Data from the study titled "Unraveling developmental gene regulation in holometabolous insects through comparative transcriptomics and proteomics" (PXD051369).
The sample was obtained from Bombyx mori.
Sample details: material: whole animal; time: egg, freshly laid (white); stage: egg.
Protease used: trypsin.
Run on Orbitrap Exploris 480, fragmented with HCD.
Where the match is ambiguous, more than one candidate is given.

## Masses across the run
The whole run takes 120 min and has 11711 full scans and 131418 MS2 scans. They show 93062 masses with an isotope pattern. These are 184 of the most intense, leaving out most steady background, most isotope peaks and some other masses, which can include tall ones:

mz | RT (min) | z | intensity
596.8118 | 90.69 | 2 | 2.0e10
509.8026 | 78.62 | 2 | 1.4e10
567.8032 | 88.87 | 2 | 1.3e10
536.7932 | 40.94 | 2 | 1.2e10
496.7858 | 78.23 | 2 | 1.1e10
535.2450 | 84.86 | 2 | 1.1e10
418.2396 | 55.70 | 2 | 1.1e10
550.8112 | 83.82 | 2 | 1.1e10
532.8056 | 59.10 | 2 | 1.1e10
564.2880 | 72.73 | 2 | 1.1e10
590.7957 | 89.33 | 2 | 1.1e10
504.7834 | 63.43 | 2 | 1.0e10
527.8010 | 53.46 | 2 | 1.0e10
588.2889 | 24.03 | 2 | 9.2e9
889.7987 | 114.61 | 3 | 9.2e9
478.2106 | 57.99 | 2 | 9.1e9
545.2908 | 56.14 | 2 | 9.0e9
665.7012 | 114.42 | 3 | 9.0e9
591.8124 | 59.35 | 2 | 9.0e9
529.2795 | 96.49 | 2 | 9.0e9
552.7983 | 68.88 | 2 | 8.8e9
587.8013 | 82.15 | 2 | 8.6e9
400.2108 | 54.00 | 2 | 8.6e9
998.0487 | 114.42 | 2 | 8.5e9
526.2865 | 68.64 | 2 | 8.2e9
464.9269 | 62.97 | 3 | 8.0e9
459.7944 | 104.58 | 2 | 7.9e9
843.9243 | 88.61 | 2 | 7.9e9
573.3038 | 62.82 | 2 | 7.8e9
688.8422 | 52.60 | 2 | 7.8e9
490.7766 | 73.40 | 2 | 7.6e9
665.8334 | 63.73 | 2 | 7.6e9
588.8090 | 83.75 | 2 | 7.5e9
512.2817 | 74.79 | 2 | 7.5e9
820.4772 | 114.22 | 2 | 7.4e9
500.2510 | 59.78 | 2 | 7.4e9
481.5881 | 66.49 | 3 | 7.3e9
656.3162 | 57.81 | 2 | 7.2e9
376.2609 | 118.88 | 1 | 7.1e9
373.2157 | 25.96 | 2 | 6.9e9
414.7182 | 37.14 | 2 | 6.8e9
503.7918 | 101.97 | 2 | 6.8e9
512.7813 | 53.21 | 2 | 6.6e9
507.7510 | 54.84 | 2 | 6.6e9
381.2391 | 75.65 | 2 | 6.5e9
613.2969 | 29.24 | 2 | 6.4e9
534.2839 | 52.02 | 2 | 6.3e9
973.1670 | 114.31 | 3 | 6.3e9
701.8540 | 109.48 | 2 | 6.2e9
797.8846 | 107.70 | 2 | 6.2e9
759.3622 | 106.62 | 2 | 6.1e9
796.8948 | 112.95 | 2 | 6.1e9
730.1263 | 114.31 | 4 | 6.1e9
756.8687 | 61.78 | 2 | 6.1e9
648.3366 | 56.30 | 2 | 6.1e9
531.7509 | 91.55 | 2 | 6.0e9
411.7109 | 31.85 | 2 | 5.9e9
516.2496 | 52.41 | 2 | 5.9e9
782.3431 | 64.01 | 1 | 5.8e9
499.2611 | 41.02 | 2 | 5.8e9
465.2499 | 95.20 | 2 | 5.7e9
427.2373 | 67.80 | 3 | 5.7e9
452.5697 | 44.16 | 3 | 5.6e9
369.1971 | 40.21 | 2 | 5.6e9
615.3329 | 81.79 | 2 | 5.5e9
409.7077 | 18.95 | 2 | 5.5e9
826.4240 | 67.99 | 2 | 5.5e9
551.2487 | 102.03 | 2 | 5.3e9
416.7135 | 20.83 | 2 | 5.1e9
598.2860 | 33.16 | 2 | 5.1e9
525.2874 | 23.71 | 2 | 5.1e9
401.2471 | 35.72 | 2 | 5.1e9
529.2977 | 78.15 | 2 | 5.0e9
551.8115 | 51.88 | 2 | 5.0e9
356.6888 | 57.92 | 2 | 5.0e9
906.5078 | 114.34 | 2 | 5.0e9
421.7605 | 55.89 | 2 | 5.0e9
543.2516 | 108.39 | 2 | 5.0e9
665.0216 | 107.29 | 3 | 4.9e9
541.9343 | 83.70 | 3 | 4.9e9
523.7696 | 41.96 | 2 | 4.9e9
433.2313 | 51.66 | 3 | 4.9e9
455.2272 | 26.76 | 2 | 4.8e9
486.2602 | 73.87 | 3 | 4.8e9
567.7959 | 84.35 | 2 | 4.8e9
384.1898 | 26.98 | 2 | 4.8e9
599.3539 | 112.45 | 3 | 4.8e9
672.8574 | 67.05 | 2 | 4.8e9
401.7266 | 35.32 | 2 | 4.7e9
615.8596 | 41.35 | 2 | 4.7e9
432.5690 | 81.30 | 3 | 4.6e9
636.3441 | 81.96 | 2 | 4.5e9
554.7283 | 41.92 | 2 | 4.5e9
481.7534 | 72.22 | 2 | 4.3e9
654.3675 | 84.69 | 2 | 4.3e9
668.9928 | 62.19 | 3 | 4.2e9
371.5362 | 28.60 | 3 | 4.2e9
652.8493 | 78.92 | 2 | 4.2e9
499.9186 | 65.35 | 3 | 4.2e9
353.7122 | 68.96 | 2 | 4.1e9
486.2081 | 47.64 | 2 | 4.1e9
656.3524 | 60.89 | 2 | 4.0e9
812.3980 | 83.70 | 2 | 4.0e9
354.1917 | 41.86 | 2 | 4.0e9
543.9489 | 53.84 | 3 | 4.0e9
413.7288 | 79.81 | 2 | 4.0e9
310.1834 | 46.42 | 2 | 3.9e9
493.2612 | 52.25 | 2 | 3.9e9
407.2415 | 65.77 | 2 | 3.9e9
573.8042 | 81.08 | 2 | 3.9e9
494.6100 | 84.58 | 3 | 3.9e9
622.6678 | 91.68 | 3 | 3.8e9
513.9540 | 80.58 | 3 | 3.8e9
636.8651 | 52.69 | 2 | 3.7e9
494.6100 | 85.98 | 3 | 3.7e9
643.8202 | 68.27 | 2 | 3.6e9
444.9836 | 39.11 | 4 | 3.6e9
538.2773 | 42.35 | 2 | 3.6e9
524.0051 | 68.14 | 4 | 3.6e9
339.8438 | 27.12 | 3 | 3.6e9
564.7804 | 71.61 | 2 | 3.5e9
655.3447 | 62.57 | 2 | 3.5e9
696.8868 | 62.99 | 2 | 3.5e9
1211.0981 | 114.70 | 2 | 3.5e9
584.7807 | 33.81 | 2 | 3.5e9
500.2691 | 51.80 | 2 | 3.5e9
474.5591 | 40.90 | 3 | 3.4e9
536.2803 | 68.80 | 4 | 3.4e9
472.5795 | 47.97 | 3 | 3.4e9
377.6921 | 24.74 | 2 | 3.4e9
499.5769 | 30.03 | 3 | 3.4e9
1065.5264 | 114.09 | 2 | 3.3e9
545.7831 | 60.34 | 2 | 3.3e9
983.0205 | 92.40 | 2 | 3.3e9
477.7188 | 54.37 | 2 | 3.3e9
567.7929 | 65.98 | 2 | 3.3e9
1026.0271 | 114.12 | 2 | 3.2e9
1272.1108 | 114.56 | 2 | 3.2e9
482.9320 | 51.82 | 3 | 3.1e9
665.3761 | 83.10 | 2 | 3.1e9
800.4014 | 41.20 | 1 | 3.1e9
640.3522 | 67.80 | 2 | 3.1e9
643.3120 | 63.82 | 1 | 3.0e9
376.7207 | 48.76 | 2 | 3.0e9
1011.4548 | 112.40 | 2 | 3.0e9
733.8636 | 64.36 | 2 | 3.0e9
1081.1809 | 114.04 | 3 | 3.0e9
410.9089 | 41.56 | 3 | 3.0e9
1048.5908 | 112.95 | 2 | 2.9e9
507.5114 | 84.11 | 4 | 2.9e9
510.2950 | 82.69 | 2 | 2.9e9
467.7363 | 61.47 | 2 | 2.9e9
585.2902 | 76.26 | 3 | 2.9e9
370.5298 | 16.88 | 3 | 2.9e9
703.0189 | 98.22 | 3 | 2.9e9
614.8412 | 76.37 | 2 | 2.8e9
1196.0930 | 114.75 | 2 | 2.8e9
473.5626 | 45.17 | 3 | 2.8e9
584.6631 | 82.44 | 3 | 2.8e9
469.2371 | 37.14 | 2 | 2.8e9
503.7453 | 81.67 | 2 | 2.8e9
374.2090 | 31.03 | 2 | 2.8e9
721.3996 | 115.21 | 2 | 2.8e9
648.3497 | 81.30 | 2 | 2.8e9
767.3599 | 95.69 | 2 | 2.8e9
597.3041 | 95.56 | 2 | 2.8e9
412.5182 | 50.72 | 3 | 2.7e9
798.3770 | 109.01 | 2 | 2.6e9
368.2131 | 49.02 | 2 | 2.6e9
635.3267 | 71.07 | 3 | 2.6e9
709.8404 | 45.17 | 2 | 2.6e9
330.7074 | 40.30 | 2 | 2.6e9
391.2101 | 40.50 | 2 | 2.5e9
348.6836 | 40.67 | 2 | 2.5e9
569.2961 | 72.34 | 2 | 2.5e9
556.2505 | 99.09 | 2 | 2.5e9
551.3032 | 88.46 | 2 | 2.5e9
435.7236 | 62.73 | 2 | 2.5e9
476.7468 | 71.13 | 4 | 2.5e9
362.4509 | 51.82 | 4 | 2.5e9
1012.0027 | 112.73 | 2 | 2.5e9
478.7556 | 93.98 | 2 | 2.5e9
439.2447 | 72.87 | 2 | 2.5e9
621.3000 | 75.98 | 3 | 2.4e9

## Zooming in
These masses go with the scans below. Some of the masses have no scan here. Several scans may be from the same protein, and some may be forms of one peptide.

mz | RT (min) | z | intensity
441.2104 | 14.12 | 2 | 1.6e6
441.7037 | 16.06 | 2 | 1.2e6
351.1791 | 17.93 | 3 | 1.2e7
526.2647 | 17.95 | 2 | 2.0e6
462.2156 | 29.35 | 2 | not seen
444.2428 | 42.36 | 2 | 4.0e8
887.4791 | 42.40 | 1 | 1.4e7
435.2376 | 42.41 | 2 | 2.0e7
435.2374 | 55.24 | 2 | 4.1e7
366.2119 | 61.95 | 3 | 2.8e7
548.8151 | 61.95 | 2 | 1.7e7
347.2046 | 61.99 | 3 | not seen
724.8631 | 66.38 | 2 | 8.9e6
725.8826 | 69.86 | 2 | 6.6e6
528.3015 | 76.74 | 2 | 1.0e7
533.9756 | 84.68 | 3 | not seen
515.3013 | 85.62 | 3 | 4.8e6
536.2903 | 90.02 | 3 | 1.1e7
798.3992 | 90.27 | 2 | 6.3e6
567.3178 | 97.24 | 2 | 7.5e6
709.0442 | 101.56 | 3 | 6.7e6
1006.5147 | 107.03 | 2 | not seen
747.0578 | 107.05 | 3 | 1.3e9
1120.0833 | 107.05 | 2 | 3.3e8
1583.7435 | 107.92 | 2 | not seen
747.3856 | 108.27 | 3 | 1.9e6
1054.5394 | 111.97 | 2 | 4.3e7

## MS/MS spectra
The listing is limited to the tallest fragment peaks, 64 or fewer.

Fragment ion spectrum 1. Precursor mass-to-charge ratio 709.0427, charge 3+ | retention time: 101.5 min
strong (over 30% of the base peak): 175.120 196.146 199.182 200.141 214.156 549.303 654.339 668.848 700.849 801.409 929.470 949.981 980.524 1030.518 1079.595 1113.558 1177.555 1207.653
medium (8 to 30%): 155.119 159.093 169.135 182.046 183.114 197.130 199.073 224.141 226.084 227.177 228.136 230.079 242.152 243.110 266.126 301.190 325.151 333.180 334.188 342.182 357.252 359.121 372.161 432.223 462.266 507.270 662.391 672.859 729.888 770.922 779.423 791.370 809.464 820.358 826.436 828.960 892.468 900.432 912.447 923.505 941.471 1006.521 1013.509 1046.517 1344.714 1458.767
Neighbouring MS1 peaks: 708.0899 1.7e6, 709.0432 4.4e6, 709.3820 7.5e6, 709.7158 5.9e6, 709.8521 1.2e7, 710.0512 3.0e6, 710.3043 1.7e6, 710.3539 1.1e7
Ion assignments: 175.120 -> y1 +R; 462.266 -> y4 +SSL; 549.303 -> y5 +S; 662.391 -> y6 +I; 809.464 -> y7 +F; 923.505 -> y8 +N; 980.524 -> y9 +G; 1079.595 -> y10 +V; 1207.653 -> y11 +Q; 1344.714 -> y12 +H; 672.859 -> y12^2+; 770.922 -> y14^2+ +PV; 892.468 -> y16^2+ +NE; 949.981 -> y17^2+ +D; 1006.521 -> y18^2+ +L; 227.177 -> b2 +LL; 826.436 -> y15-H2O^2+; 941.471 -> y17-NH3^2+; 199.182 -> a2; 334.188 -> int PVH; 359.121 -> int DNE
Plausible peptides:
- LLDNEPVHQVGNFISSSLR - 0.99

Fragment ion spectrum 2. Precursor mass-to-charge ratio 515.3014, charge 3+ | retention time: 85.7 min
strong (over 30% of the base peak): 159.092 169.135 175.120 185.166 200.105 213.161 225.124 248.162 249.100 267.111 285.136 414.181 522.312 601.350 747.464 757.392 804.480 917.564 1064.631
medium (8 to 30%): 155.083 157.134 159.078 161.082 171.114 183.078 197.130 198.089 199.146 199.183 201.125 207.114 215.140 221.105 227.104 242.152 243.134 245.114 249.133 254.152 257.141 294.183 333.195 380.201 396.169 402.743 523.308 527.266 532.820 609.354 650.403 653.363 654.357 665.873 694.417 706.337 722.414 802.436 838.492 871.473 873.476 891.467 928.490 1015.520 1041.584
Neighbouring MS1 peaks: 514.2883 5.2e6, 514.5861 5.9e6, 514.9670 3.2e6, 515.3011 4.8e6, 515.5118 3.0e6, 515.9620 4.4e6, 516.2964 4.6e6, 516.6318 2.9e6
Ion assignments: 175.120 -> y1 +R; 522.312 -> y4 +SFL; 650.403 -> y5 +K; 747.464 -> y6 +P; 804.480 -> y7 +G; 402.743 -> y7^2+; 917.564 -> y8 +L; 1064.631 -> y9 +F; 532.820 -> y9^2+; 601.350 -> y10^2+ +H; 665.873 -> y11^2+ +E; 722.414 -> y12^2+ +L; 213.161 -> b2 +VL; 185.166 -> a2; 396.169 -> int EHF-H2O; 414.181 -> int EHF; 527.266 -> int LEHF
Plausible peptides:
- VLEHFLGPKSFLR picked at isotope +1 - 0.99

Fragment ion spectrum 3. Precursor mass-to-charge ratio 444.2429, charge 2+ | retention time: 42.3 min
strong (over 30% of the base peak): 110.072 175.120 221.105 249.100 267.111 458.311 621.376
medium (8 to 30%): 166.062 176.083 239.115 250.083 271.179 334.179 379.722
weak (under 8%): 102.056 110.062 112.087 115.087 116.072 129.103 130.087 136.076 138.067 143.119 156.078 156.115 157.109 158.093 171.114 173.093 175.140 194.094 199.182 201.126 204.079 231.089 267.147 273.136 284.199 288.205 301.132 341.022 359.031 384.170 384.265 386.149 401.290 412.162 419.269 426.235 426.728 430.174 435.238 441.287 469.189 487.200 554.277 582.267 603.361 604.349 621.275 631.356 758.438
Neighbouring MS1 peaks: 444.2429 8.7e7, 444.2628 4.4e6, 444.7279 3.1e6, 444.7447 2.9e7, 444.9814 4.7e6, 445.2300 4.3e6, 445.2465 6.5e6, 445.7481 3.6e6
Ion assignments: 175.120 -> y1 +R; 288.205 -> y2 +I; 401.290 -> y3 +L; 458.311 -> y4 +G; 621.376 -> y5 +Y; 758.438 -> y6 +H; 379.722 -> y6^2+; 267.111 -> b2 +EH; 430.174 -> b3 +Y; 487.200 -> b4 +G; 157.109 -> y1-H2O; 158.093 -> y1-NH3; 271.179 -> y2-NH3; 384.265 -> y3-NH3; 441.287 -> y4-NH3; 604.349 -> y5-NH3; 249.100 -> b2-H2O; 412.162 -> b3-H2O; 469.189 -> b4-H2O; 582.267 -> b5-H2O; 102.056 -> a1; 239.115 -> a2; 435.238 -> prec-H2O^2+; 143.119 -> int GL-CO; 171.114 -> int GL; 273.136 -> int HY-CO; 284.199 -> int GLI; 301.132 -> int HY; 334.179 -> int YGL; 110.072 -> Imm-H; 112.087 -> Imm-R-NH3; 136.076 -> Imm-Y
Plausible peptides:
- EHYGLIR - 0.99

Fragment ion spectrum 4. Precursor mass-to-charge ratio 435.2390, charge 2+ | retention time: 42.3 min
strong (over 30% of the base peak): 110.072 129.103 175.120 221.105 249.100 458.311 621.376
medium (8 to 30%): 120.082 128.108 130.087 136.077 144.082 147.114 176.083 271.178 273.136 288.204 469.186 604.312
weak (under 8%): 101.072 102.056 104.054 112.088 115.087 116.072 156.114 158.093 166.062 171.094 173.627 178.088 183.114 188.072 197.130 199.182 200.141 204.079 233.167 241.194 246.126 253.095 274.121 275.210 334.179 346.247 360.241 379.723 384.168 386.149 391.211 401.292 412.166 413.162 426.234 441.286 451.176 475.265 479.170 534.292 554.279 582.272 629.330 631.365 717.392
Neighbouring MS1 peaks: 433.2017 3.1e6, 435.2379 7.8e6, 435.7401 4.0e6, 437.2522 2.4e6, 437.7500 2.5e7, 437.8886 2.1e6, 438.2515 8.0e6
Compared with scan 3, this peptide measures about 18.01 Da lighter. Recurring here: scan 3's y1, y2, y3, y4, y5 and y6^2+. Moved by the same mass: scan 3's b2 to 249.100, b3 to 412.166, b4 to 469.186.
Ion assignments: 175.120 -> y1 +R; 288.204 -> y2 +I; 401.292 -> y3 +L; 458.311 -> y4 +G; 621.376 -> y5 +Y; 379.723 -> y6^2+ +H; 249.100 -> b2 +[-18.0106]-EH; 412.166 -> b3 +Y; 469.186 -> b4 +G; 582.272 -> b5 +L; 158.093 -> y1-NH3; 271.178 -> y2-NH3; 441.286 -> y4-NH3; 451.176 -> b4-H2O; 221.105 -> a2; 384.168 -> a3; 554.279 -> a5; 426.234 -> prec-H2O^2+; 334.179 -> int YGL; 102.056 -> Imm-E; 110.072 -> Imm-H; 112.088 -> Imm-R-NH3; 136.077 -> Imm-Y
Plausible peptides:
- [-18.0106]-EHYGLIR - 0.90

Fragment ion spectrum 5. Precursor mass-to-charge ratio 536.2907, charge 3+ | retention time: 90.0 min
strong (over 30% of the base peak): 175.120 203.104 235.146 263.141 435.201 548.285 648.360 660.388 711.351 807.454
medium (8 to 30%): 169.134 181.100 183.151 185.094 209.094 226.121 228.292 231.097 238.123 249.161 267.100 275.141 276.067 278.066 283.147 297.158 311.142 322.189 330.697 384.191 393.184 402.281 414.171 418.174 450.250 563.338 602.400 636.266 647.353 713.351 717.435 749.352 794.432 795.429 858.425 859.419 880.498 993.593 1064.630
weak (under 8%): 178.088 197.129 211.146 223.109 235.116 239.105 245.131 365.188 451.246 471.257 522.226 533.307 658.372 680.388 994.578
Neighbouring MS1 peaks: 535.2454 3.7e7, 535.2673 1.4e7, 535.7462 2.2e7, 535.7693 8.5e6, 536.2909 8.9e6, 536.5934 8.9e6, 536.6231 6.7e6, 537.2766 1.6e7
Ion assignments: 175.120 -> y1 +R; 402.281 -> y3 +VK; 602.400 -> y5 +SL; 717.435 -> y6 +D; 880.498 -> y7 +Y; 993.593 -> y8 +I; 1064.630 -> y9 +A; 231.097 -> b2 +TE; 203.104 -> a2
Plausible peptides:
- TESPQAIYDSLVKR - 0.85

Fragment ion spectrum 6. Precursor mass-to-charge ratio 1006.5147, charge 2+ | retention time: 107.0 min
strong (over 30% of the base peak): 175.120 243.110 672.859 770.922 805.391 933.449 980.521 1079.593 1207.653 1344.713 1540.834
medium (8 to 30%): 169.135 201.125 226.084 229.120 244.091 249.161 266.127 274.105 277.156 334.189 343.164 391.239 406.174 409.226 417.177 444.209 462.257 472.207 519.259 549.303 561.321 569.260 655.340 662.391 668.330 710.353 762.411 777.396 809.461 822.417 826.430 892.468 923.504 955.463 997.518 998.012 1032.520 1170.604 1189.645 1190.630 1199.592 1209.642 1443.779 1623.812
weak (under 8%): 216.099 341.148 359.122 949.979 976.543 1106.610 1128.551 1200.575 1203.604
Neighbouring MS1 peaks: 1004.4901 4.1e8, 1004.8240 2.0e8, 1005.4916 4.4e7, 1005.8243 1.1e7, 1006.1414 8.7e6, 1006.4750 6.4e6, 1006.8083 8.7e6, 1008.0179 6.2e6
Against scan 1, this peptide measures about 113.09 Da lighter. The peaks in common include that scan's y9, y10, y11, y12, y12^2+, y14^2+, y16^2+ and y17^2+.
Ion assignments: 175.120 -> y1 +R; 549.303 -> y5; 662.391 -> y6 +I; 809.461 -> y7 +F; 923.504 -> y8 +N; 980.521 -> y9 +G; 1079.593 -> y10 +V; 1207.653 -> y11 +Q; 1344.713 -> y12 +H; 672.859 -> y12^2+; 1443.779 -> y13 +V; 1540.834 -> y14 +P; 770.922 -> y14^2+; 892.468 -> y16^2+ +NE; 949.979 -> y17^2+ +D; 229.120 -> b2 +LD; 343.164 -> b3 +N; 472.207 -> b4 +E; 569.260 -> b5 +P; 668.330 -> b6 +V; 805.391 -> b7 +H; 933.449 -> b8 +Q; 1032.520 -> b9 +V; 1189.645 -> y11-H2O; 1190.630 -> y11-NH3; 762.411 -> y14-NH3^2+; 826.430 -> y15-H2O^2+; 201.125 -> a2; 444.209 -> a4; 777.396 -> a7; 997.518 -> prec-H2O^2+; 998.012 -> prec-NH3^2+; 266.127 -> int HQ; 334.189 -> int PVH; 341.148 -> int NEP; 359.122 -> int DNE; 561.321 -> int PVHQV
Plausible peptides:
- LDNEPVHQVGNFISSSLR - 0.99

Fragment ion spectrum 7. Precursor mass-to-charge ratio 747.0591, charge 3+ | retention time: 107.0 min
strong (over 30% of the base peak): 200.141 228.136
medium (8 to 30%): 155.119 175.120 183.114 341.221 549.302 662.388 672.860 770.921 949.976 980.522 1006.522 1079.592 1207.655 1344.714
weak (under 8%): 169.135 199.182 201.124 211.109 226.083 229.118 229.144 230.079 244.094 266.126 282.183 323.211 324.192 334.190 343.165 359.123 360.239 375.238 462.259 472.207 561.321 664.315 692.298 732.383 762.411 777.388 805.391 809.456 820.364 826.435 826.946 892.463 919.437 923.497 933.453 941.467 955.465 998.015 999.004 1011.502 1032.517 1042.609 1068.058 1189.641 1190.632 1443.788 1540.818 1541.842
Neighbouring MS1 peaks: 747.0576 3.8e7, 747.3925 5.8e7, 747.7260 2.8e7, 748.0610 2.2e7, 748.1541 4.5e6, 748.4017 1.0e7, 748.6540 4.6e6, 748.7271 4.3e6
Compared with scan 1, this peptide measures about 114.05 Da heavier. Shared peaks include that scan's y10, y11, y12, y12^2+, y14^2+, y16^2+, y17^2+ and y18^2+. Moved by the same mass: scan 1's b2 to 341.221 (b3 here).
Ion assignments: 175.120 -> y1 +R; 375.238 -> y3 +SL; 549.302 -> y5 +SS; 662.388 -> y6 +I; 809.456 -> y7 +F; 923.497 -> y8 +N; 980.522 -> y9 +G; 1079.592 -> y10 +V; 1207.655 -> y11 +Q; 1344.714 -> y12 +H; 672.860 -> y12^2+; 1443.788 -> y13 +V; 770.921 -> y14^2+ +P; 892.463 -> y16^2+ +NE; 949.976 -> y17^2+ +D; 1006.522 -> y18^2+ +L; 228.136 -> b2 +NL; 341.221 -> b3 +L; 1032.517 -> b9; 1189.641 -> y11-H2O; 1190.632 -> y11-NH3; 762.411 -> y14-NH3^2+; 826.435 -> y15-H2O^2+; 941.467 -> y17-NH3^2+; 998.015 -> y18-NH3^2+; 211.109 -> b2-NH3; 323.211 -> b3-H2O; 324.192 -> b3-NH3; 200.141 -> a2; 183.114 -> int IS-H2O; 201.124 -> int IS; 226.083 -> int NE-H2O; 229.118 -> int LD; 230.079 -> int DN; 244.094 -> int NE; 266.126 -> int HQ; 334.190 -> int PVH; 343.165 -> int LDN; 359.123 -> int DNE; 472.207 -> int LDNE; 561.321 -> int PVHQV
Plausible peptides:
- NLLDNEPVHQVGNFISSSLR - 0.99

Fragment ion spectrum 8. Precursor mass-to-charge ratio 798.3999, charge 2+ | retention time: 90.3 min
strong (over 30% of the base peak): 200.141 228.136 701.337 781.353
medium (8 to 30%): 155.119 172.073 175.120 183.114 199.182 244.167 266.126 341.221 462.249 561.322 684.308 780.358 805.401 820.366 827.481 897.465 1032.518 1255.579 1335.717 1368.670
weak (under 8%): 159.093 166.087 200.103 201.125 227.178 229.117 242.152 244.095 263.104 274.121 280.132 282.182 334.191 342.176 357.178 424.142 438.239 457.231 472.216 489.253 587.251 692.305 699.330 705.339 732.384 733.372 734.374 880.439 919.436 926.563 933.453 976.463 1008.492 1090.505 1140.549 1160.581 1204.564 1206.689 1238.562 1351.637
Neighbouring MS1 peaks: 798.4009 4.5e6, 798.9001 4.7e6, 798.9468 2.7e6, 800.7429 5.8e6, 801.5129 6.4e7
Relative to scan 7, the neutral mass is about 643.37 Da lighter. The peaks in common include that scan's b2, b3 and b9. Moved by the same mass: scan 7's y7 to 166.087 (y1 here), y8 to 280.132 (y2 here), y12 to 701.337 (y6 here).
Ion assignments: 166.087 -> y1 +F; 280.132 -> y2 +N; 701.337 -> y6; 897.465 -> y8 +PV; 1140.549 -> y10 +NE; 1255.579 -> y11 +D; 1368.670 -> y12 +L; 228.136 -> b2 +NL; 341.221 -> b3 +L; 699.330 -> b6 +DNE; 1032.518 -> b9 +PVH; 1160.581 -> b10 +Q; 263.104 -> y2-NH3; 684.308 -> y6-NH3; 880.439 -> y8-NH3; 1008.492 -> y9-H2O; 1238.562 -> y11-NH3; 1351.637 -> y12-NH3; 438.239 -> b4-H2O; 200.141 -> a2; 172.073 -> int GN; 199.182 -> int LL-CO; 227.178 -> int LL; 244.095 -> int NE; 266.126 -> int HQ; 334.191 -> int PVH; 462.249 -> int PVHQ; 561.322 -> int PVHQV
Plausible peptides:
- NLLDNEPVHQVGNF - 0.99

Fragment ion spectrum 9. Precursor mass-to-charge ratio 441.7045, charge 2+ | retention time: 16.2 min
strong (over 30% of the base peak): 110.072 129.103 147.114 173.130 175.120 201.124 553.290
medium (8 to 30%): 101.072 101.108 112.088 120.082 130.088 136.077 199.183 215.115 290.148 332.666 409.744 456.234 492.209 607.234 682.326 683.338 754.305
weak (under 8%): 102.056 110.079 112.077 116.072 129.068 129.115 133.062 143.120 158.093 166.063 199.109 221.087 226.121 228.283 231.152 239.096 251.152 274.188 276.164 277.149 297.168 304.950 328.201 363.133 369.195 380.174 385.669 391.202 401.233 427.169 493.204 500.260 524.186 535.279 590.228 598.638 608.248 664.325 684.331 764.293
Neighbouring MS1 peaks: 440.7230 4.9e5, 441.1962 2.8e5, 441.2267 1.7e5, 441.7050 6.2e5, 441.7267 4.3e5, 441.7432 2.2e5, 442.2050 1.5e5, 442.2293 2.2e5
Ion assignments: 175.120 -> y1 +R; 290.148 -> y2 +D; 492.209 -> y4 +SD; 607.234 -> y5 +N[+0.9840]; 754.305 -> y6 +F; 391.202 -> b3 +KFN[+0.9840]; 158.093 -> y1-NH3; 101.108 -> a1; 112.088 -> Imm-R-NH3; 120.082 -> Imm-F; 129.115 -> Imm-R
Plausible peptides:
- KFN[+0.9840]SDDR - 0.99

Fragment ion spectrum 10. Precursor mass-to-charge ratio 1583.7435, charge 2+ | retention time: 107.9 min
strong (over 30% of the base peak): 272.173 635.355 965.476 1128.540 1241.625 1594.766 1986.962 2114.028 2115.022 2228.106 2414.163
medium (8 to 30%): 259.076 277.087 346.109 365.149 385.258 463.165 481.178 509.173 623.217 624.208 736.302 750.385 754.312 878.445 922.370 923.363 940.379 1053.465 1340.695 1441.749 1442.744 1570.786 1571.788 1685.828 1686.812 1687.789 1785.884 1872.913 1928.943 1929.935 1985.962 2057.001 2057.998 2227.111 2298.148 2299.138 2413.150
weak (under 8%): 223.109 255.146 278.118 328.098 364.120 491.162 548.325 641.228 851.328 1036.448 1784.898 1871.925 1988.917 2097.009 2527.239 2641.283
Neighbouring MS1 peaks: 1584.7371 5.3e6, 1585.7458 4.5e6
Ion assignments: 272.173 -> y2 +PR; 385.258 -> y3 +L; 548.325 -> y4 +Y; 635.355 -> y5 +S; 750.385 -> y6 +D; 878.445 -> y7 +Q; 965.476 -> y8 +S; 1128.540 -> y9 +Y; 1241.625 -> y10 +I; 1340.695 -> y11 +V; 1441.749 -> y12 +T; 1570.786 -> y13 +E; 1685.828 -> y14 +D; 1784.898 -> y15 +V; 1871.925 -> y16 +S; 1928.943 -> y17 +G; 1985.962 -> y18 +G; 2057.001 -> y19 +A; 2114.028 -> y20 +G; 2227.111 -> y21 +L; 2298.148 -> y22 +A; 2413.150 -> y23 +D; 277.087 -> b2 +EM[+15.9949]; 364.120 -> b3 +S; 641.228 -> b5 +YN; 754.312 -> b6 +I; 940.379 -> b8 +DA; 1053.465 -> b9 +L; 255.146 -> y2-NH3; 2097.009 -> y20-NH3; 259.076 -> b2-H2O; 346.109 -> b3-H2O; 509.173 -> b4-H2O; 623.217 -> b5-H2O; 624.208 -> b5-NH3; 736.302 -> b6-H2O; 851.328 -> b7-H2O; 922.370 -> b8-H2O; 923.363 -> b8-NH3; 1036.448 -> b9-NH3; 278.118 -> int YN; 365.149 -> int SYN; 1442.744 -> y12 iso1; 1571.788 -> y13 iso1; 1872.913 -> y16 iso1; 1929.935 -> y17 iso1; 1986.962 -> y18 iso1; 2057.998 -> y19 iso1; 2115.022 -> y20 iso1; 2299.138 -> y22 iso1
Plausible peptides:
- EM[+15.9949]SYNIDALGAGGSVDETVIYSQDSYLPR - 0.99

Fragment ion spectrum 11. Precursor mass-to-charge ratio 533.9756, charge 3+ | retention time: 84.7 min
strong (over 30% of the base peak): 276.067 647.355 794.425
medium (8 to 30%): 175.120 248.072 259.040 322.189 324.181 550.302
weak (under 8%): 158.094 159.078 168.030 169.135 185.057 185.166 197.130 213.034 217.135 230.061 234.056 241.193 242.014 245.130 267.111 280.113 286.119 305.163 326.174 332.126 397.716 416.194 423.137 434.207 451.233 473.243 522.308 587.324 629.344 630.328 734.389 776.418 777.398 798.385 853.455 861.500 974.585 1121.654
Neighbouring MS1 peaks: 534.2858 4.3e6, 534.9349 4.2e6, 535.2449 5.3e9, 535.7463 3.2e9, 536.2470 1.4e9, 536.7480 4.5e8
Ion assignments: 175.120 -> y1 +R; 522.308 -> y4 +SFL; 861.500 -> y7 +GPK[+57.0215]; 974.585 -> y8 +L; 1121.654 -> y9 +F; 158.094 -> y1-NH3; 185.166 -> a2
Plausible peptides:
- VLEHFLGPK[+57.0215]SFLR - 0.35

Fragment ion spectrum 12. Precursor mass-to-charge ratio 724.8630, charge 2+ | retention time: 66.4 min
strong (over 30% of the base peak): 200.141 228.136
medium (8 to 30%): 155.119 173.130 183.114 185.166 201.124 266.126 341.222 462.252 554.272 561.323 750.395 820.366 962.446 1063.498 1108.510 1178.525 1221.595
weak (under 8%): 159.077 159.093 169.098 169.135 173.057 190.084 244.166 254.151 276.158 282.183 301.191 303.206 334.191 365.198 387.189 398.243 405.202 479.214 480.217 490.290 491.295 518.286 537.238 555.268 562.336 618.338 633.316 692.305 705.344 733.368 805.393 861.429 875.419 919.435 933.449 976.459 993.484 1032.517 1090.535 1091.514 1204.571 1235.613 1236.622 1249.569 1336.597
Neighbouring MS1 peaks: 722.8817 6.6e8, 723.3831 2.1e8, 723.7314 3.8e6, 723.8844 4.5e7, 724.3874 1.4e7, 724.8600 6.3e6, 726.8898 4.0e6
Against scan 8, the neutral mass is about 147.07 Da lighter. The peaks in common include scan 8's b2, b3 and b9. Shifted by that mass: scan 8's y6 to 554.272 (y5 here), y8 to 750.395 (y7 here), y10 to 993.484 (y9 here), y11 to 1108.510 (y10 here), y12 to 1221.595 (y11 here).
Ion assignments: 190.084 -> y2 +GN; 554.272 -> y5 +HQV; 750.395 -> y7 +PV; 993.484 -> y9 +NE; 1108.510 -> y10 +D; 1221.595 -> y11 +L; 228.136 -> b2 +NL; 341.222 -> b3 +L; 1032.517 -> b9; 173.057 -> y2-NH3; 733.368 -> y7-NH3; 861.429 -> y8-H2O; 976.459 -> y9-NH3; 1204.571 -> y11-NH3; 200.141 -> a2; 266.126 -> int HQ; 334.191 -> int PVH; 365.198 -> int VHQ; 462.252 -> int PVHQ; 618.338 -> int PVHQVG
Plausible peptides:
- NLLDNEPVHQVGN - 0.99

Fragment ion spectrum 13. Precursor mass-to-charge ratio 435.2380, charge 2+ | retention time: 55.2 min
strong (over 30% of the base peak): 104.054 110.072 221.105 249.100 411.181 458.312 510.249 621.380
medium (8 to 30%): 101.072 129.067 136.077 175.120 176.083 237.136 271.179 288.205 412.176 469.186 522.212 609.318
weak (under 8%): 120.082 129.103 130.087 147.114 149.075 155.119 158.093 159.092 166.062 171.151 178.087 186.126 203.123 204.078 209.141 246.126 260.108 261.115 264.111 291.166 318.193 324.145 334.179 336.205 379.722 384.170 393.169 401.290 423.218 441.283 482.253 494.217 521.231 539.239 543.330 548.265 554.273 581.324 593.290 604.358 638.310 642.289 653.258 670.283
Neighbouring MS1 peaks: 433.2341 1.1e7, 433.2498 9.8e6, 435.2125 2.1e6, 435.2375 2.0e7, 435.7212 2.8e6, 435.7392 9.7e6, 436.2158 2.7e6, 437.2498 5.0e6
The same precursor as scan 4, but 13 min later. Recurring here: that scan's b2, b4, y1, y2, y3, y4, y5 and y6^2+.
Ion assignments: 175.120 -> y1 +R; 288.205 -> y2 +I; 401.290 -> y3 +L; 458.312 -> y4 +G; 621.380 -> y5 +Y; 379.722 -> y6^2+ +H; 249.100 -> b2 +[-18.0106]-EH; 469.186 -> b4 +YG; 158.093 -> y1-NH3; 271.179 -> y2-NH3; 441.283 -> y4-NH3; 221.105 -> a2; 384.170 -> a3; 334.179 -> int YGL; 110.072 -> Imm-H; 136.077 -> Imm-Y
Plausible peptides:
- [-18.0106]-EHYGLIR - 0.90

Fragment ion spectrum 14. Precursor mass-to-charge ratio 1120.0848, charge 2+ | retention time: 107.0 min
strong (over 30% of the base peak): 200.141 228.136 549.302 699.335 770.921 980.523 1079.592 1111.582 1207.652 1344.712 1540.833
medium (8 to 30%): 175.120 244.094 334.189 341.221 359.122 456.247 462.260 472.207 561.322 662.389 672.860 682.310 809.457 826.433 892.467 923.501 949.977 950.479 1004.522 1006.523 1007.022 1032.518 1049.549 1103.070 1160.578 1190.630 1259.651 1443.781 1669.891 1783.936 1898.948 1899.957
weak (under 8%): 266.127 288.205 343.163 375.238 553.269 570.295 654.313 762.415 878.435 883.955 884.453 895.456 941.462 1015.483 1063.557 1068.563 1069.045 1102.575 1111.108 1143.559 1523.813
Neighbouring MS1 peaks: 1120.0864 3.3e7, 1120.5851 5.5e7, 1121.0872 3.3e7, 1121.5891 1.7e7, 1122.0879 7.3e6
The same neutral mass as scan 7, in a different charge state and at about the same time. The peaks in common include scan 7's y11, y12, y12^2+, y13, y14^2+, y16^2+, y17^2+ and y18^2+.
Ion assignments: 175.120 -> y1 +R; 288.205 -> y2 +L; 375.238 -> y3 +S; 549.302 -> y5 +SS; 662.389 -> y6 +I; 809.457 -> y7 +F; 923.501 -> y8 +N; 980.523 -> y9 +G; 1079.592 -> y10 +V; 1207.652 -> y11 +Q; 1344.712 -> y12 +H; 672.860 -> y12^2+; 1443.781 -> y13 +V; 1540.833 -> y14 +P; 770.921 -> y14^2+; 1669.891 -> y15 +E; 1783.936 -> y16 +N; 892.467 -> y16^2+; 1898.948 -> y17 +D; 949.977 -> y17^2+; 1006.523 -> y18^2+ +L; 228.136 -> b2 +NL; 341.221 -> b3 +L; 456.247 -> b4 +D; 570.295 -> b5 +N; 699.335 -> b6 +E; 895.456 -> b8 +PV; 1032.518 -> b9 +H; 1160.578 -> b10 +Q; 1259.651 -> b11 +V; 1190.630 -> y11-NH3; 1523.813 -> y14-NH3; 826.433 -> y15-H2O^2+; 883.955 -> y16-NH3^2+; 941.462 -> y17-NH3^2+; 553.269 -> b5-NH3; 682.310 -> b6-NH3; 878.435 -> b8-NH3; 1015.483 -> b9-NH3; 1143.559 -> b10-NH3; 200.141 -> a2; 1004.522 -> a9; 244.094 -> int NE; 266.127 -> int HQ; 334.189 -> int PVH; 343.163 -> int LDN; 359.122 -> int DNE; 472.207 -> int LDNE; 561.322 -> int PVHQV; 884.453 -> y16-NH3^2+ iso1; 950.479 -> y17^2+ iso1; 1007.022 -> y18^2+ iso1; 1899.957 -> y17 iso1
Plausible peptides:
- NLLDNEPVHQVGNFISSSLR - 0.99

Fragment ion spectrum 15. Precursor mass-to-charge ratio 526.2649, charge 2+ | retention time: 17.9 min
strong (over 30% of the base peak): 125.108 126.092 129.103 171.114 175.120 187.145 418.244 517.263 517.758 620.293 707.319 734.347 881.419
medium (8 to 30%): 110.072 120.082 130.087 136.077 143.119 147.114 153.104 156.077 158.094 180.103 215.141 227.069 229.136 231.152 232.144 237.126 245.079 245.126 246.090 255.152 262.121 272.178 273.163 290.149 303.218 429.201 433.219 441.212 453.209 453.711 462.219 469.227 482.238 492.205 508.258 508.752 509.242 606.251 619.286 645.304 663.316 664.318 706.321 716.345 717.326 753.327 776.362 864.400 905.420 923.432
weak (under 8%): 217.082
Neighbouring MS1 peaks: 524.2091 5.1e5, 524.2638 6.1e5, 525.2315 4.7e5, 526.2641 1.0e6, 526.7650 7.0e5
Ion assignments: 147.114 -> y1 +K; 303.218 -> y2 +R; 418.244 -> y3 +D; 734.347 -> y6 +NSD; 881.419 -> y7 +F; 441.212 -> y7^2+; 171.114 -> b1 +[+42.0106]-K; 905.420 -> b7; 453.209 -> b7^2+; 129.103 -> y1-H2O; 130.087 -> y1-NH3; 716.345 -> y6-H2O; 717.326 -> y6-NH3; 864.400 -> y7-NH3; 143.119 -> a1; 517.263 -> prec-H2O^2+; 517.758 -> prec-NH3^2+; 120.082 -> Imm-F
Plausible peptides:
- [+42.0106]-KFNSDDRK - 0.85

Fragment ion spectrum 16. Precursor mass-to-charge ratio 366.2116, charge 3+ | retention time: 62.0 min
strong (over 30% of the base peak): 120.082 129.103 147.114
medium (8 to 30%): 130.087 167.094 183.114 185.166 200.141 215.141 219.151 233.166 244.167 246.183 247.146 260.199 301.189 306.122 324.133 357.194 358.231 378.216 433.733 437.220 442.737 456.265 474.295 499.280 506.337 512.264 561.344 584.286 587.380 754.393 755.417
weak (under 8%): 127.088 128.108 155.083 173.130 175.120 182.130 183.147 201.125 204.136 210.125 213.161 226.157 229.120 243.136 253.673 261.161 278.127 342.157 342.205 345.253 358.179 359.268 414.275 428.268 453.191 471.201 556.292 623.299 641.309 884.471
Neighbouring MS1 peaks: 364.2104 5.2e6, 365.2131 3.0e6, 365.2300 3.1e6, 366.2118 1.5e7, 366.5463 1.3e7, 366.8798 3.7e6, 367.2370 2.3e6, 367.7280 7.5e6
Ion assignments: 147.114 -> y1 +K; 244.167 -> y2 +P; 301.189 -> y3 +G; 414.275 -> y4 +L; 561.344 -> y5 +F; 378.216 -> y6^2+ +H[+57.0215]; 884.471 -> y7 +E; 442.737 -> y7^2+; 499.280 -> y8^2+ +L; 213.161 -> b2 +VL; 342.205 -> b3 +E; 129.103 -> y1-H2O; 130.087 -> y1-NH3; 226.157 -> y2-H2O; 433.733 -> y7-H2O^2+; 185.166 -> a2; 127.088 -> int GP-CO; 155.083 -> int GP; 215.141 -> int LE-CO; 233.166 -> int FL-CO; 243.136 -> int LE; 261.161 -> int FL; 306.122 -> int EH[+57.0215]-H2O; 324.133 -> int EH[+57.0215]; 342.157 -> int H[+57.0215]F; 437.220 -> int LEH[+57.0215]; 453.191 -> int EH[+57.0215]F-H2O; 471.201 -> int EH[+57.0215]F; 512.264 -> int H[+57.0215]FLG; 584.286 -> int LEH[+57.0215]F; 120.082 -> Imm-F
Plausible peptides:
- VLEH[+57.0215]FLGPK - 0.90

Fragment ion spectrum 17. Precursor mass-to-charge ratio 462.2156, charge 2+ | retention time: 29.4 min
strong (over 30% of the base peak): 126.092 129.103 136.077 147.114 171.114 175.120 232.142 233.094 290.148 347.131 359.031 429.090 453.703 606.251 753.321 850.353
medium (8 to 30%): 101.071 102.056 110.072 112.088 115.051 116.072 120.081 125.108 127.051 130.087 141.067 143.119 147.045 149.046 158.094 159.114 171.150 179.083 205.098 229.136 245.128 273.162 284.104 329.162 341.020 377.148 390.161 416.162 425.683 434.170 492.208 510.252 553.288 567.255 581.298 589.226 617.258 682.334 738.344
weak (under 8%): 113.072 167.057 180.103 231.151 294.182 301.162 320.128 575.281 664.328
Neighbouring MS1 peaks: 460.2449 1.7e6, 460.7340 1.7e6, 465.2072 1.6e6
Against scan 15, the neutral mass is about 128.10 Da lighter. Shared peaks include scan 15's b1. Moved by the same mass: scan 15's y2 to 175.120 (y1 here), y3 to 290.148 (y2 here), y6 to 606.251 (y5 here), y7 to 753.321 (y6 here).
Ion assignments: 175.120 -> y1 +R; 290.148 -> y2 +D; 492.208 -> y4 +SD; 606.251 -> y5 +N; 753.321 -> y6 +F; 171.114 -> b1 +[+42.0106]-K; 158.094 -> y1-NH3; 589.226 -> y5-NH3; 617.258 -> b5-NH3; 143.119 -> a1; 453.703 -> prec-NH3^2+; 112.088 -> Imm-R-NH3; 120.081 -> Imm-F
Plausible peptides:
- [+42.0106]-KFNSDDR - 0.85

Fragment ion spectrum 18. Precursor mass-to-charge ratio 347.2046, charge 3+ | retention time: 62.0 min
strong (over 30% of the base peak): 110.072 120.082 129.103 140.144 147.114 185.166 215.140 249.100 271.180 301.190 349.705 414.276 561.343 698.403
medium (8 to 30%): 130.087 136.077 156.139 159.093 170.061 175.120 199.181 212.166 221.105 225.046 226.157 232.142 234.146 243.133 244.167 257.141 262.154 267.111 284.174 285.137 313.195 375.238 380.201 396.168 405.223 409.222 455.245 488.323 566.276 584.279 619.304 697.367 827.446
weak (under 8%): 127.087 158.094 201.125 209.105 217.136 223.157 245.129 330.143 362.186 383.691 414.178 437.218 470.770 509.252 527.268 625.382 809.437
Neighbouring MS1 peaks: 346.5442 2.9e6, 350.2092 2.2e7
Compared with scan 16, the neutral mass is about 57.02 Da lighter. Recurring here: that scan's y1, y2, y3, y4 and y5. Moved by the same mass, divided by the ion's charge: scan 16's y6^2+ to 349.705, y7 to 827.446, y8^2+ to 470.770.
Ion assignments: 147.114 -> y1 +K; 244.167 -> y2 +P; 301.190 -> y3 +G; 414.276 -> y4 +L; 561.343 -> y5 +F; 698.403 -> y6 +H; 349.705 -> y6^2+; 827.446 -> y7 +E; 470.770 -> y8^2+ +L; 129.103 -> y1-H2O; 130.087 -> y1-NH3; 226.157 -> y2-H2O; 809.437 -> y7-H2O; 405.223 -> y7-H2O^2+; 185.166 -> a2; 249.100 -> int EH-H2O; 257.141 -> int HF-CO; 267.111 -> int EH; 285.137 -> int HF; 396.168 -> int EHF-H2O; 414.178 -> int EHF; 455.245 -> int HFLG; 527.268 -> int LEHF; 110.072 -> Imm-H; 120.082 -> Imm-F
Plausible peptides:
- VLEHFLGPK - 0.99

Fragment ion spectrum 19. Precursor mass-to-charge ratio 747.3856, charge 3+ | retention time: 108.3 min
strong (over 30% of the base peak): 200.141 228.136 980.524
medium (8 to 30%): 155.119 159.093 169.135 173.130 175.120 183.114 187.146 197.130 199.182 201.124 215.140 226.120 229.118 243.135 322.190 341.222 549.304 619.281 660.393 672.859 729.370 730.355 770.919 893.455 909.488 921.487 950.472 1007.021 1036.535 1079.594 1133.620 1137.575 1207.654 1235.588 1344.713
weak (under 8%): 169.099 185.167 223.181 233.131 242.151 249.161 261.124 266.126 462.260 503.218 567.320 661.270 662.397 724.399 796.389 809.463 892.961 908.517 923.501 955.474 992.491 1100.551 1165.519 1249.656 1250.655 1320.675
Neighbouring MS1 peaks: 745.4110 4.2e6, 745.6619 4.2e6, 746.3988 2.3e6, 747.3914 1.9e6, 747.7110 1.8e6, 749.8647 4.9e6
Compared with scan 7, this peptide measures about 0.98 Da heavier. The peaks in common include that scan's y7, y8, y9, y10, y11, y12, y12^2+ and y14^2+. Moved by the same mass, divided by the ion's charge: that scan's y16^2+ to 892.961, y17^2+ to 950.472, y18^2+ to 1007.021.
Ion assignments: 175.120 -> y1 +R; 549.304 -> y5; 809.463 -> y7 +FI; 923.501 -> y8 +N; 980.524 -> y9 +G; 1079.594 -> y10 +V; 1207.654 -> y11 +Q; 1344.713 -> y12 +H; 672.859 -> y12^2+; 770.919 -> y14^2+ +PV; 892.961 -> y16^2+ +N[+0.9840]E; 950.472 -> y17^2+ +D; 1007.021 -> y18^2+ +L; 228.136 -> b2 +NL; 341.222 -> b3 +L; 200.141 -> a2; 169.135 -> int PV-CO; 173.130 -> int IS-CO; 183.114 -> int IS-H2O; 197.130 -> int PV; 201.124 -> int IS; 266.126 -> int HQ; 893.455 -> y16^2+ iso1
Plausible peptides:
- NLLDN[+0.9840]EPVHQVGNFISSSLR - 0.95

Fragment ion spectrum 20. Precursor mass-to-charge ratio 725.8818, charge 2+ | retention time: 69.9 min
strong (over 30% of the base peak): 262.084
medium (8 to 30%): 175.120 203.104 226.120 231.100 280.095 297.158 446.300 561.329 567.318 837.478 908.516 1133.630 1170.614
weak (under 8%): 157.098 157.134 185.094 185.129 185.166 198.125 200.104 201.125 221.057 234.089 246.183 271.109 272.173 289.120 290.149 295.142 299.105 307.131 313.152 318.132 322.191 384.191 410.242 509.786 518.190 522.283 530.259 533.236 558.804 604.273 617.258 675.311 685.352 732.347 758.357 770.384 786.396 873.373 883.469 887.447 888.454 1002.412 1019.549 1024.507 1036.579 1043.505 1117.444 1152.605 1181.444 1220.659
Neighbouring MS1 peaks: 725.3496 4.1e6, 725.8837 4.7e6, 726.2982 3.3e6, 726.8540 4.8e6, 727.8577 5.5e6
Against scan 5, the neutral mass is about 156.10 Da lighter. The peaks in common include scan 5's b2. Shifted by that mass: scan 5's y3 to 246.183 (y2 here), y5 to 446.300 (y4 here), y6 to 561.329 (y5 here), y8 to 837.478 (y7 here), y9 to 908.516 (y8 here).
Ion assignments: 246.183 -> y2 +VK; 446.300 -> y4 +SL; 561.329 -> y5 +D; 837.478 -> y7 +IY; 908.516 -> y8 +A; 1036.579 -> y9 +Q; 1133.630 -> y10 +P; 567.318 -> y10^2+; 1220.659 -> y11 +S; 231.100 -> b2 +TE; 318.132 -> b3 +S; 1019.549 -> y9-NH3; 509.786 -> y9-H2O^2+; 558.804 -> y10-NH3^2+; 203.104 -> a2; 295.142 -> int SPQ-H2O; 297.158 -> int PQA; 313.152 -> int SPQ; 384.191 -> int SPQA; 410.242 -> int PQAI
Plausible peptides:
- TESPQAIYDSLVK - 0.99

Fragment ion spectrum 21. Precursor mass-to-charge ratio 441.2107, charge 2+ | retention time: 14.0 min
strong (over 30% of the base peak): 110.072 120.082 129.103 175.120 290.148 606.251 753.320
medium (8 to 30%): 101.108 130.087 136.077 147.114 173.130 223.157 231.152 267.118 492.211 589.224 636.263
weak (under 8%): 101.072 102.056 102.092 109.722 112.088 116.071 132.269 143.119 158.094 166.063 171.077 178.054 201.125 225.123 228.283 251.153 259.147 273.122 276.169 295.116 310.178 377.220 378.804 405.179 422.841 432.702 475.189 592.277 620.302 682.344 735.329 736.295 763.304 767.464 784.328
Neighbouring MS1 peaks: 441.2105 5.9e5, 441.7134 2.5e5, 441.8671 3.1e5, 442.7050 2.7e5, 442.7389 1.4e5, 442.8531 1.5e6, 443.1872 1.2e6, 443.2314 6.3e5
Compared with scan 9, this peptide measures about 0.99 Da lighter. Shared peaks include scan 9's y1, y2 and y4. Moved by the same mass: scan 9's y5 to 606.251, y6 to 753.320.
Ion assignments: 175.120 -> y1 +R; 290.148 -> y2 +D; 405.179 -> y3 +D; 492.211 -> y4 +S; 606.251 -> y5 +N; 753.320 -> y6 +F; 276.169 -> b2 +KF; 592.277 -> b5 +NSD; 158.094 -> y1-NH3; 273.122 -> y2-NH3; 589.224 -> y5-NH3; 295.116 -> y5-NH3^2+; 736.295 -> y6-NH3; 259.147 -> b2-NH3; 101.108 -> a1; 432.702 -> prec-NH3^2+; 112.088 -> Imm-R-NH3; 120.082 -> Imm-F
Plausible peptides:
- KFNSDDR - 0.99

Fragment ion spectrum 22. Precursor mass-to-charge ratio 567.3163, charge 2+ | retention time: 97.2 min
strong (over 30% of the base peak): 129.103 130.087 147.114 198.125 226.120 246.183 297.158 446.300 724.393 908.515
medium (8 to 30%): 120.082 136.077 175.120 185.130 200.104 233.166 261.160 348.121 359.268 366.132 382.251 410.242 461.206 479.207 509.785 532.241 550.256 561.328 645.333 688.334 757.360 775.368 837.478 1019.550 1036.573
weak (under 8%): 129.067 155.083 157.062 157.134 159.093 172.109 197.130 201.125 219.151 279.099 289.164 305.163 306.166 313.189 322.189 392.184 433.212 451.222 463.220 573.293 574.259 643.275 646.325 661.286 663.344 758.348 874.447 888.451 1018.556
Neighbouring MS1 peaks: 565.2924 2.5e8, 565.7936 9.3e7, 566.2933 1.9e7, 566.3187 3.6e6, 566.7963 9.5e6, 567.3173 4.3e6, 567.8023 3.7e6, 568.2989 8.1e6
Against scan 20, this peptide measures about 317.13 Da lighter. The peaks in common include that scan's y2, y4, y5, y7, y8 and y9.
Ion assignments: 147.114 -> y1 +K; 246.183 -> y2 +V; 359.268 -> y3 +L; 446.300 -> y4 +S; 561.328 -> y5 +D; 724.393 -> y6 +Y; 837.478 -> y7 +I; 908.515 -> y8 +A; 1036.573 -> y9 +Q; 226.120 -> b2 +PQ; 297.158 -> b3 +A; 410.242 -> b4 +I; 688.334 -> b6 +YD; 775.368 -> b7 +S; 888.451 -> b8 +L; 129.103 -> y1-H2O; 130.087 -> y1-NH3; 1018.556 -> y9-H2O; 1019.550 -> y9-NH3; 509.785 -> y9-H2O^2+; 757.360 -> b7-H2O; 198.125 -> a2; 157.134 -> int AI-CO; 172.109 -> int QA-CO; 185.130 -> int AI; 200.104 -> int QA; 201.125 -> int SL; 279.099 -> int YD; 313.189 -> int QAI; 348.121 -> int YDS-H2O; 366.132 -> int YDS; 392.184 -> int IYD; 463.220 -> int AIYD; 136.077 -> Imm-Y
Plausible peptides:
- PQAIYDSLVK - 0.99

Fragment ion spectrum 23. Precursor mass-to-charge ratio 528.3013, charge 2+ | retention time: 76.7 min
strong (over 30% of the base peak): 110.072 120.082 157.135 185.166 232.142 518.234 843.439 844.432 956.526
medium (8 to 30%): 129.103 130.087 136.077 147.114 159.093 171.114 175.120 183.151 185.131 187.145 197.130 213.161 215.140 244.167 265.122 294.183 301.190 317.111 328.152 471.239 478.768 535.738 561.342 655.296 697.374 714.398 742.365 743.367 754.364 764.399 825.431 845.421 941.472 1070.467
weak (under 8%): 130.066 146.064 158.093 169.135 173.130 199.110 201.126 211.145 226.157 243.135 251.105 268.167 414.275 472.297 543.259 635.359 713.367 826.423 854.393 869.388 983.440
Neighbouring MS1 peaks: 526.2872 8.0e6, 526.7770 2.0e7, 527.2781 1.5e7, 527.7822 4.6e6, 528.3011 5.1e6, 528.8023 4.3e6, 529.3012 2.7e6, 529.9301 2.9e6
Compared with scan 18, this peptide measures about 16.00 Da heavier. The peaks in common include scan 18's y1, y2, y3, y4 and y5. Moved by the same mass, divided by the ion's charge: that scan's y6 to 714.398, y7 to 843.439, y8^2+ to 478.768.
Ion assignments: 147.114 -> y1 +K; 244.167 -> y2 +P; 301.190 -> y3 +G; 414.275 -> y4 +L; 561.342 -> y5 +F; 714.398 -> y6 +H[+15.9949]; 843.439 -> y7 +E; 956.526 -> y8 +L; 478.768 -> y8^2+; 213.161 -> b2 +VL; 129.103 -> y1-H2O; 130.087 -> y1-NH3; 226.157 -> y2-H2O; 697.374 -> y6-NH3; 825.431 -> y7-H2O; 826.423 -> y7-NH3; 185.166 -> a2; 171.114 -> int LG; 215.140 -> int LE-CO; 243.135 -> int LE; 268.167 -> int LGP; 471.239 -> int H[+15.9949]FLG; 543.259 -> int LEH[+15.9949]F; 110.072 -> Imm-H; 120.082 -> Imm-F
Plausible peptides:
- VLEH[+15.9949]FLGPK - 0.90

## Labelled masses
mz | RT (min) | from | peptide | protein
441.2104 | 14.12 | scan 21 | KFNSDDR | Apolipophorins (A0A8R2AKU9)
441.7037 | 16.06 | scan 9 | KFN[+0.9840]SDDR | Apolipophorins (A0A8R2AKU9)
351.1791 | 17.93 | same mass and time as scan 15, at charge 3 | [+42.0106]-KFNSDDRK | Apolipophorins (A0A8R2AKU9)
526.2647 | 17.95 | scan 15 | [+42.0106]-KFNSDDRK | Apolipophorins (A0A8R2AKU9)
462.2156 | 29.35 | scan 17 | [+42.0106]-KFNSDDR | Apolipophorins (A0A8R2AKU9)
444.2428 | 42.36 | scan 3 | EHYGLIR | Apolipophorins (A0A8R2AKU9)
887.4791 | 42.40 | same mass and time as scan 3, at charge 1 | EHYGLIR | Apolipophorins (A0A8R2AKU9)
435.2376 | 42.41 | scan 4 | [-18.0106]-EHYGLIR | Apolipophorins (A0A8R2AKU9)
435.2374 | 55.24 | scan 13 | [-18.0106]-EHYGLIR | Apolipophorins (A0A8R2AKU9)
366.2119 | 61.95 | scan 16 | VLEH[+57.0215]FLGPK | Apolipophorins (A0A8R2AKU9)
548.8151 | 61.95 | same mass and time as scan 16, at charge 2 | VLEH[+57.0215]FLGPK | Apolipophorins (A0A8R2AKU9)
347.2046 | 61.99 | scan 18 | VLEHFLGPK | Apolipophorins (A0A8R2AKU9)
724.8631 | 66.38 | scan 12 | NLLDNEPVHQVGN | Apolipophorins (A0A8R2AKU9)
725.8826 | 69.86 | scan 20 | TESPQAIYDSLVK | Apolipophorins (A0A8R2AKU9)
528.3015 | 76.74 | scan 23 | VLEH[+15.9949]FLGPK | Apolipophorins (A0A8R2AKU9)
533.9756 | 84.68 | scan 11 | VLEHFLGPK[+57.0215]SFLR (only a guess) | Apolipophorins (A0A8R2AKU9), if the peptide is right
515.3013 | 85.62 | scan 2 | VLEHFLGPKSFLR picked at isotope +1 | Apolipophorins (A0A8R2AKU9)
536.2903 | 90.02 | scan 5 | TESPQAIYDSLVKR | Apolipophorins (A0A8R2AKU9)
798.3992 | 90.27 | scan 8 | NLLDNEPVHQVGNF | Apolipophorins (A0A8R2AKU9)
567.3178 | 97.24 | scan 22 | PQAIYDSLVK | Apolipophorins (A0A8R2AKU9)
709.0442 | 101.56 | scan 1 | LLDNEPVHQVGNFISSSLR | Apolipophorins (A0A8R2AKU9)
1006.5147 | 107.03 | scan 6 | LDNEPVHQVGNFISSSLR | Apolipophorins (A0A8R2AKU9)
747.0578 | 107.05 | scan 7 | NLLDNEPVHQVGNFISSSLR | Apolipophorins (A0A8R2AKU9)
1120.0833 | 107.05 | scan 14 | NLLDNEPVHQVGNFISSSLR | Apolipophorins (A0A8R2AKU9)
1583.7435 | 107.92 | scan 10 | EM[+15.9949]SYNIDALGAGGSVDETVIYSQDSYLPR | Apolipophorins (A0A8R2AKU9)
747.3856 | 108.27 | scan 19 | NLLDN[+0.9840]EPVHQVGNFISSSLR | Apolipophorins (A0A8R2AKU9)
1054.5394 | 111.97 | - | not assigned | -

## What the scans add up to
- Scans 1, 2, 3, 4, 5, 6, 7, 8, 9, 10, 12, 13, 14, 15, 16, 17, 18, 19, 20, 21, 22 and 23: 14 peptides of Apolipophorins (A0A8R2AKU9). These scans cover residues 552-571, 586-592, 596-603, 609-637 and 667-693 of its 3314 residues. Scan 11 may belong here too.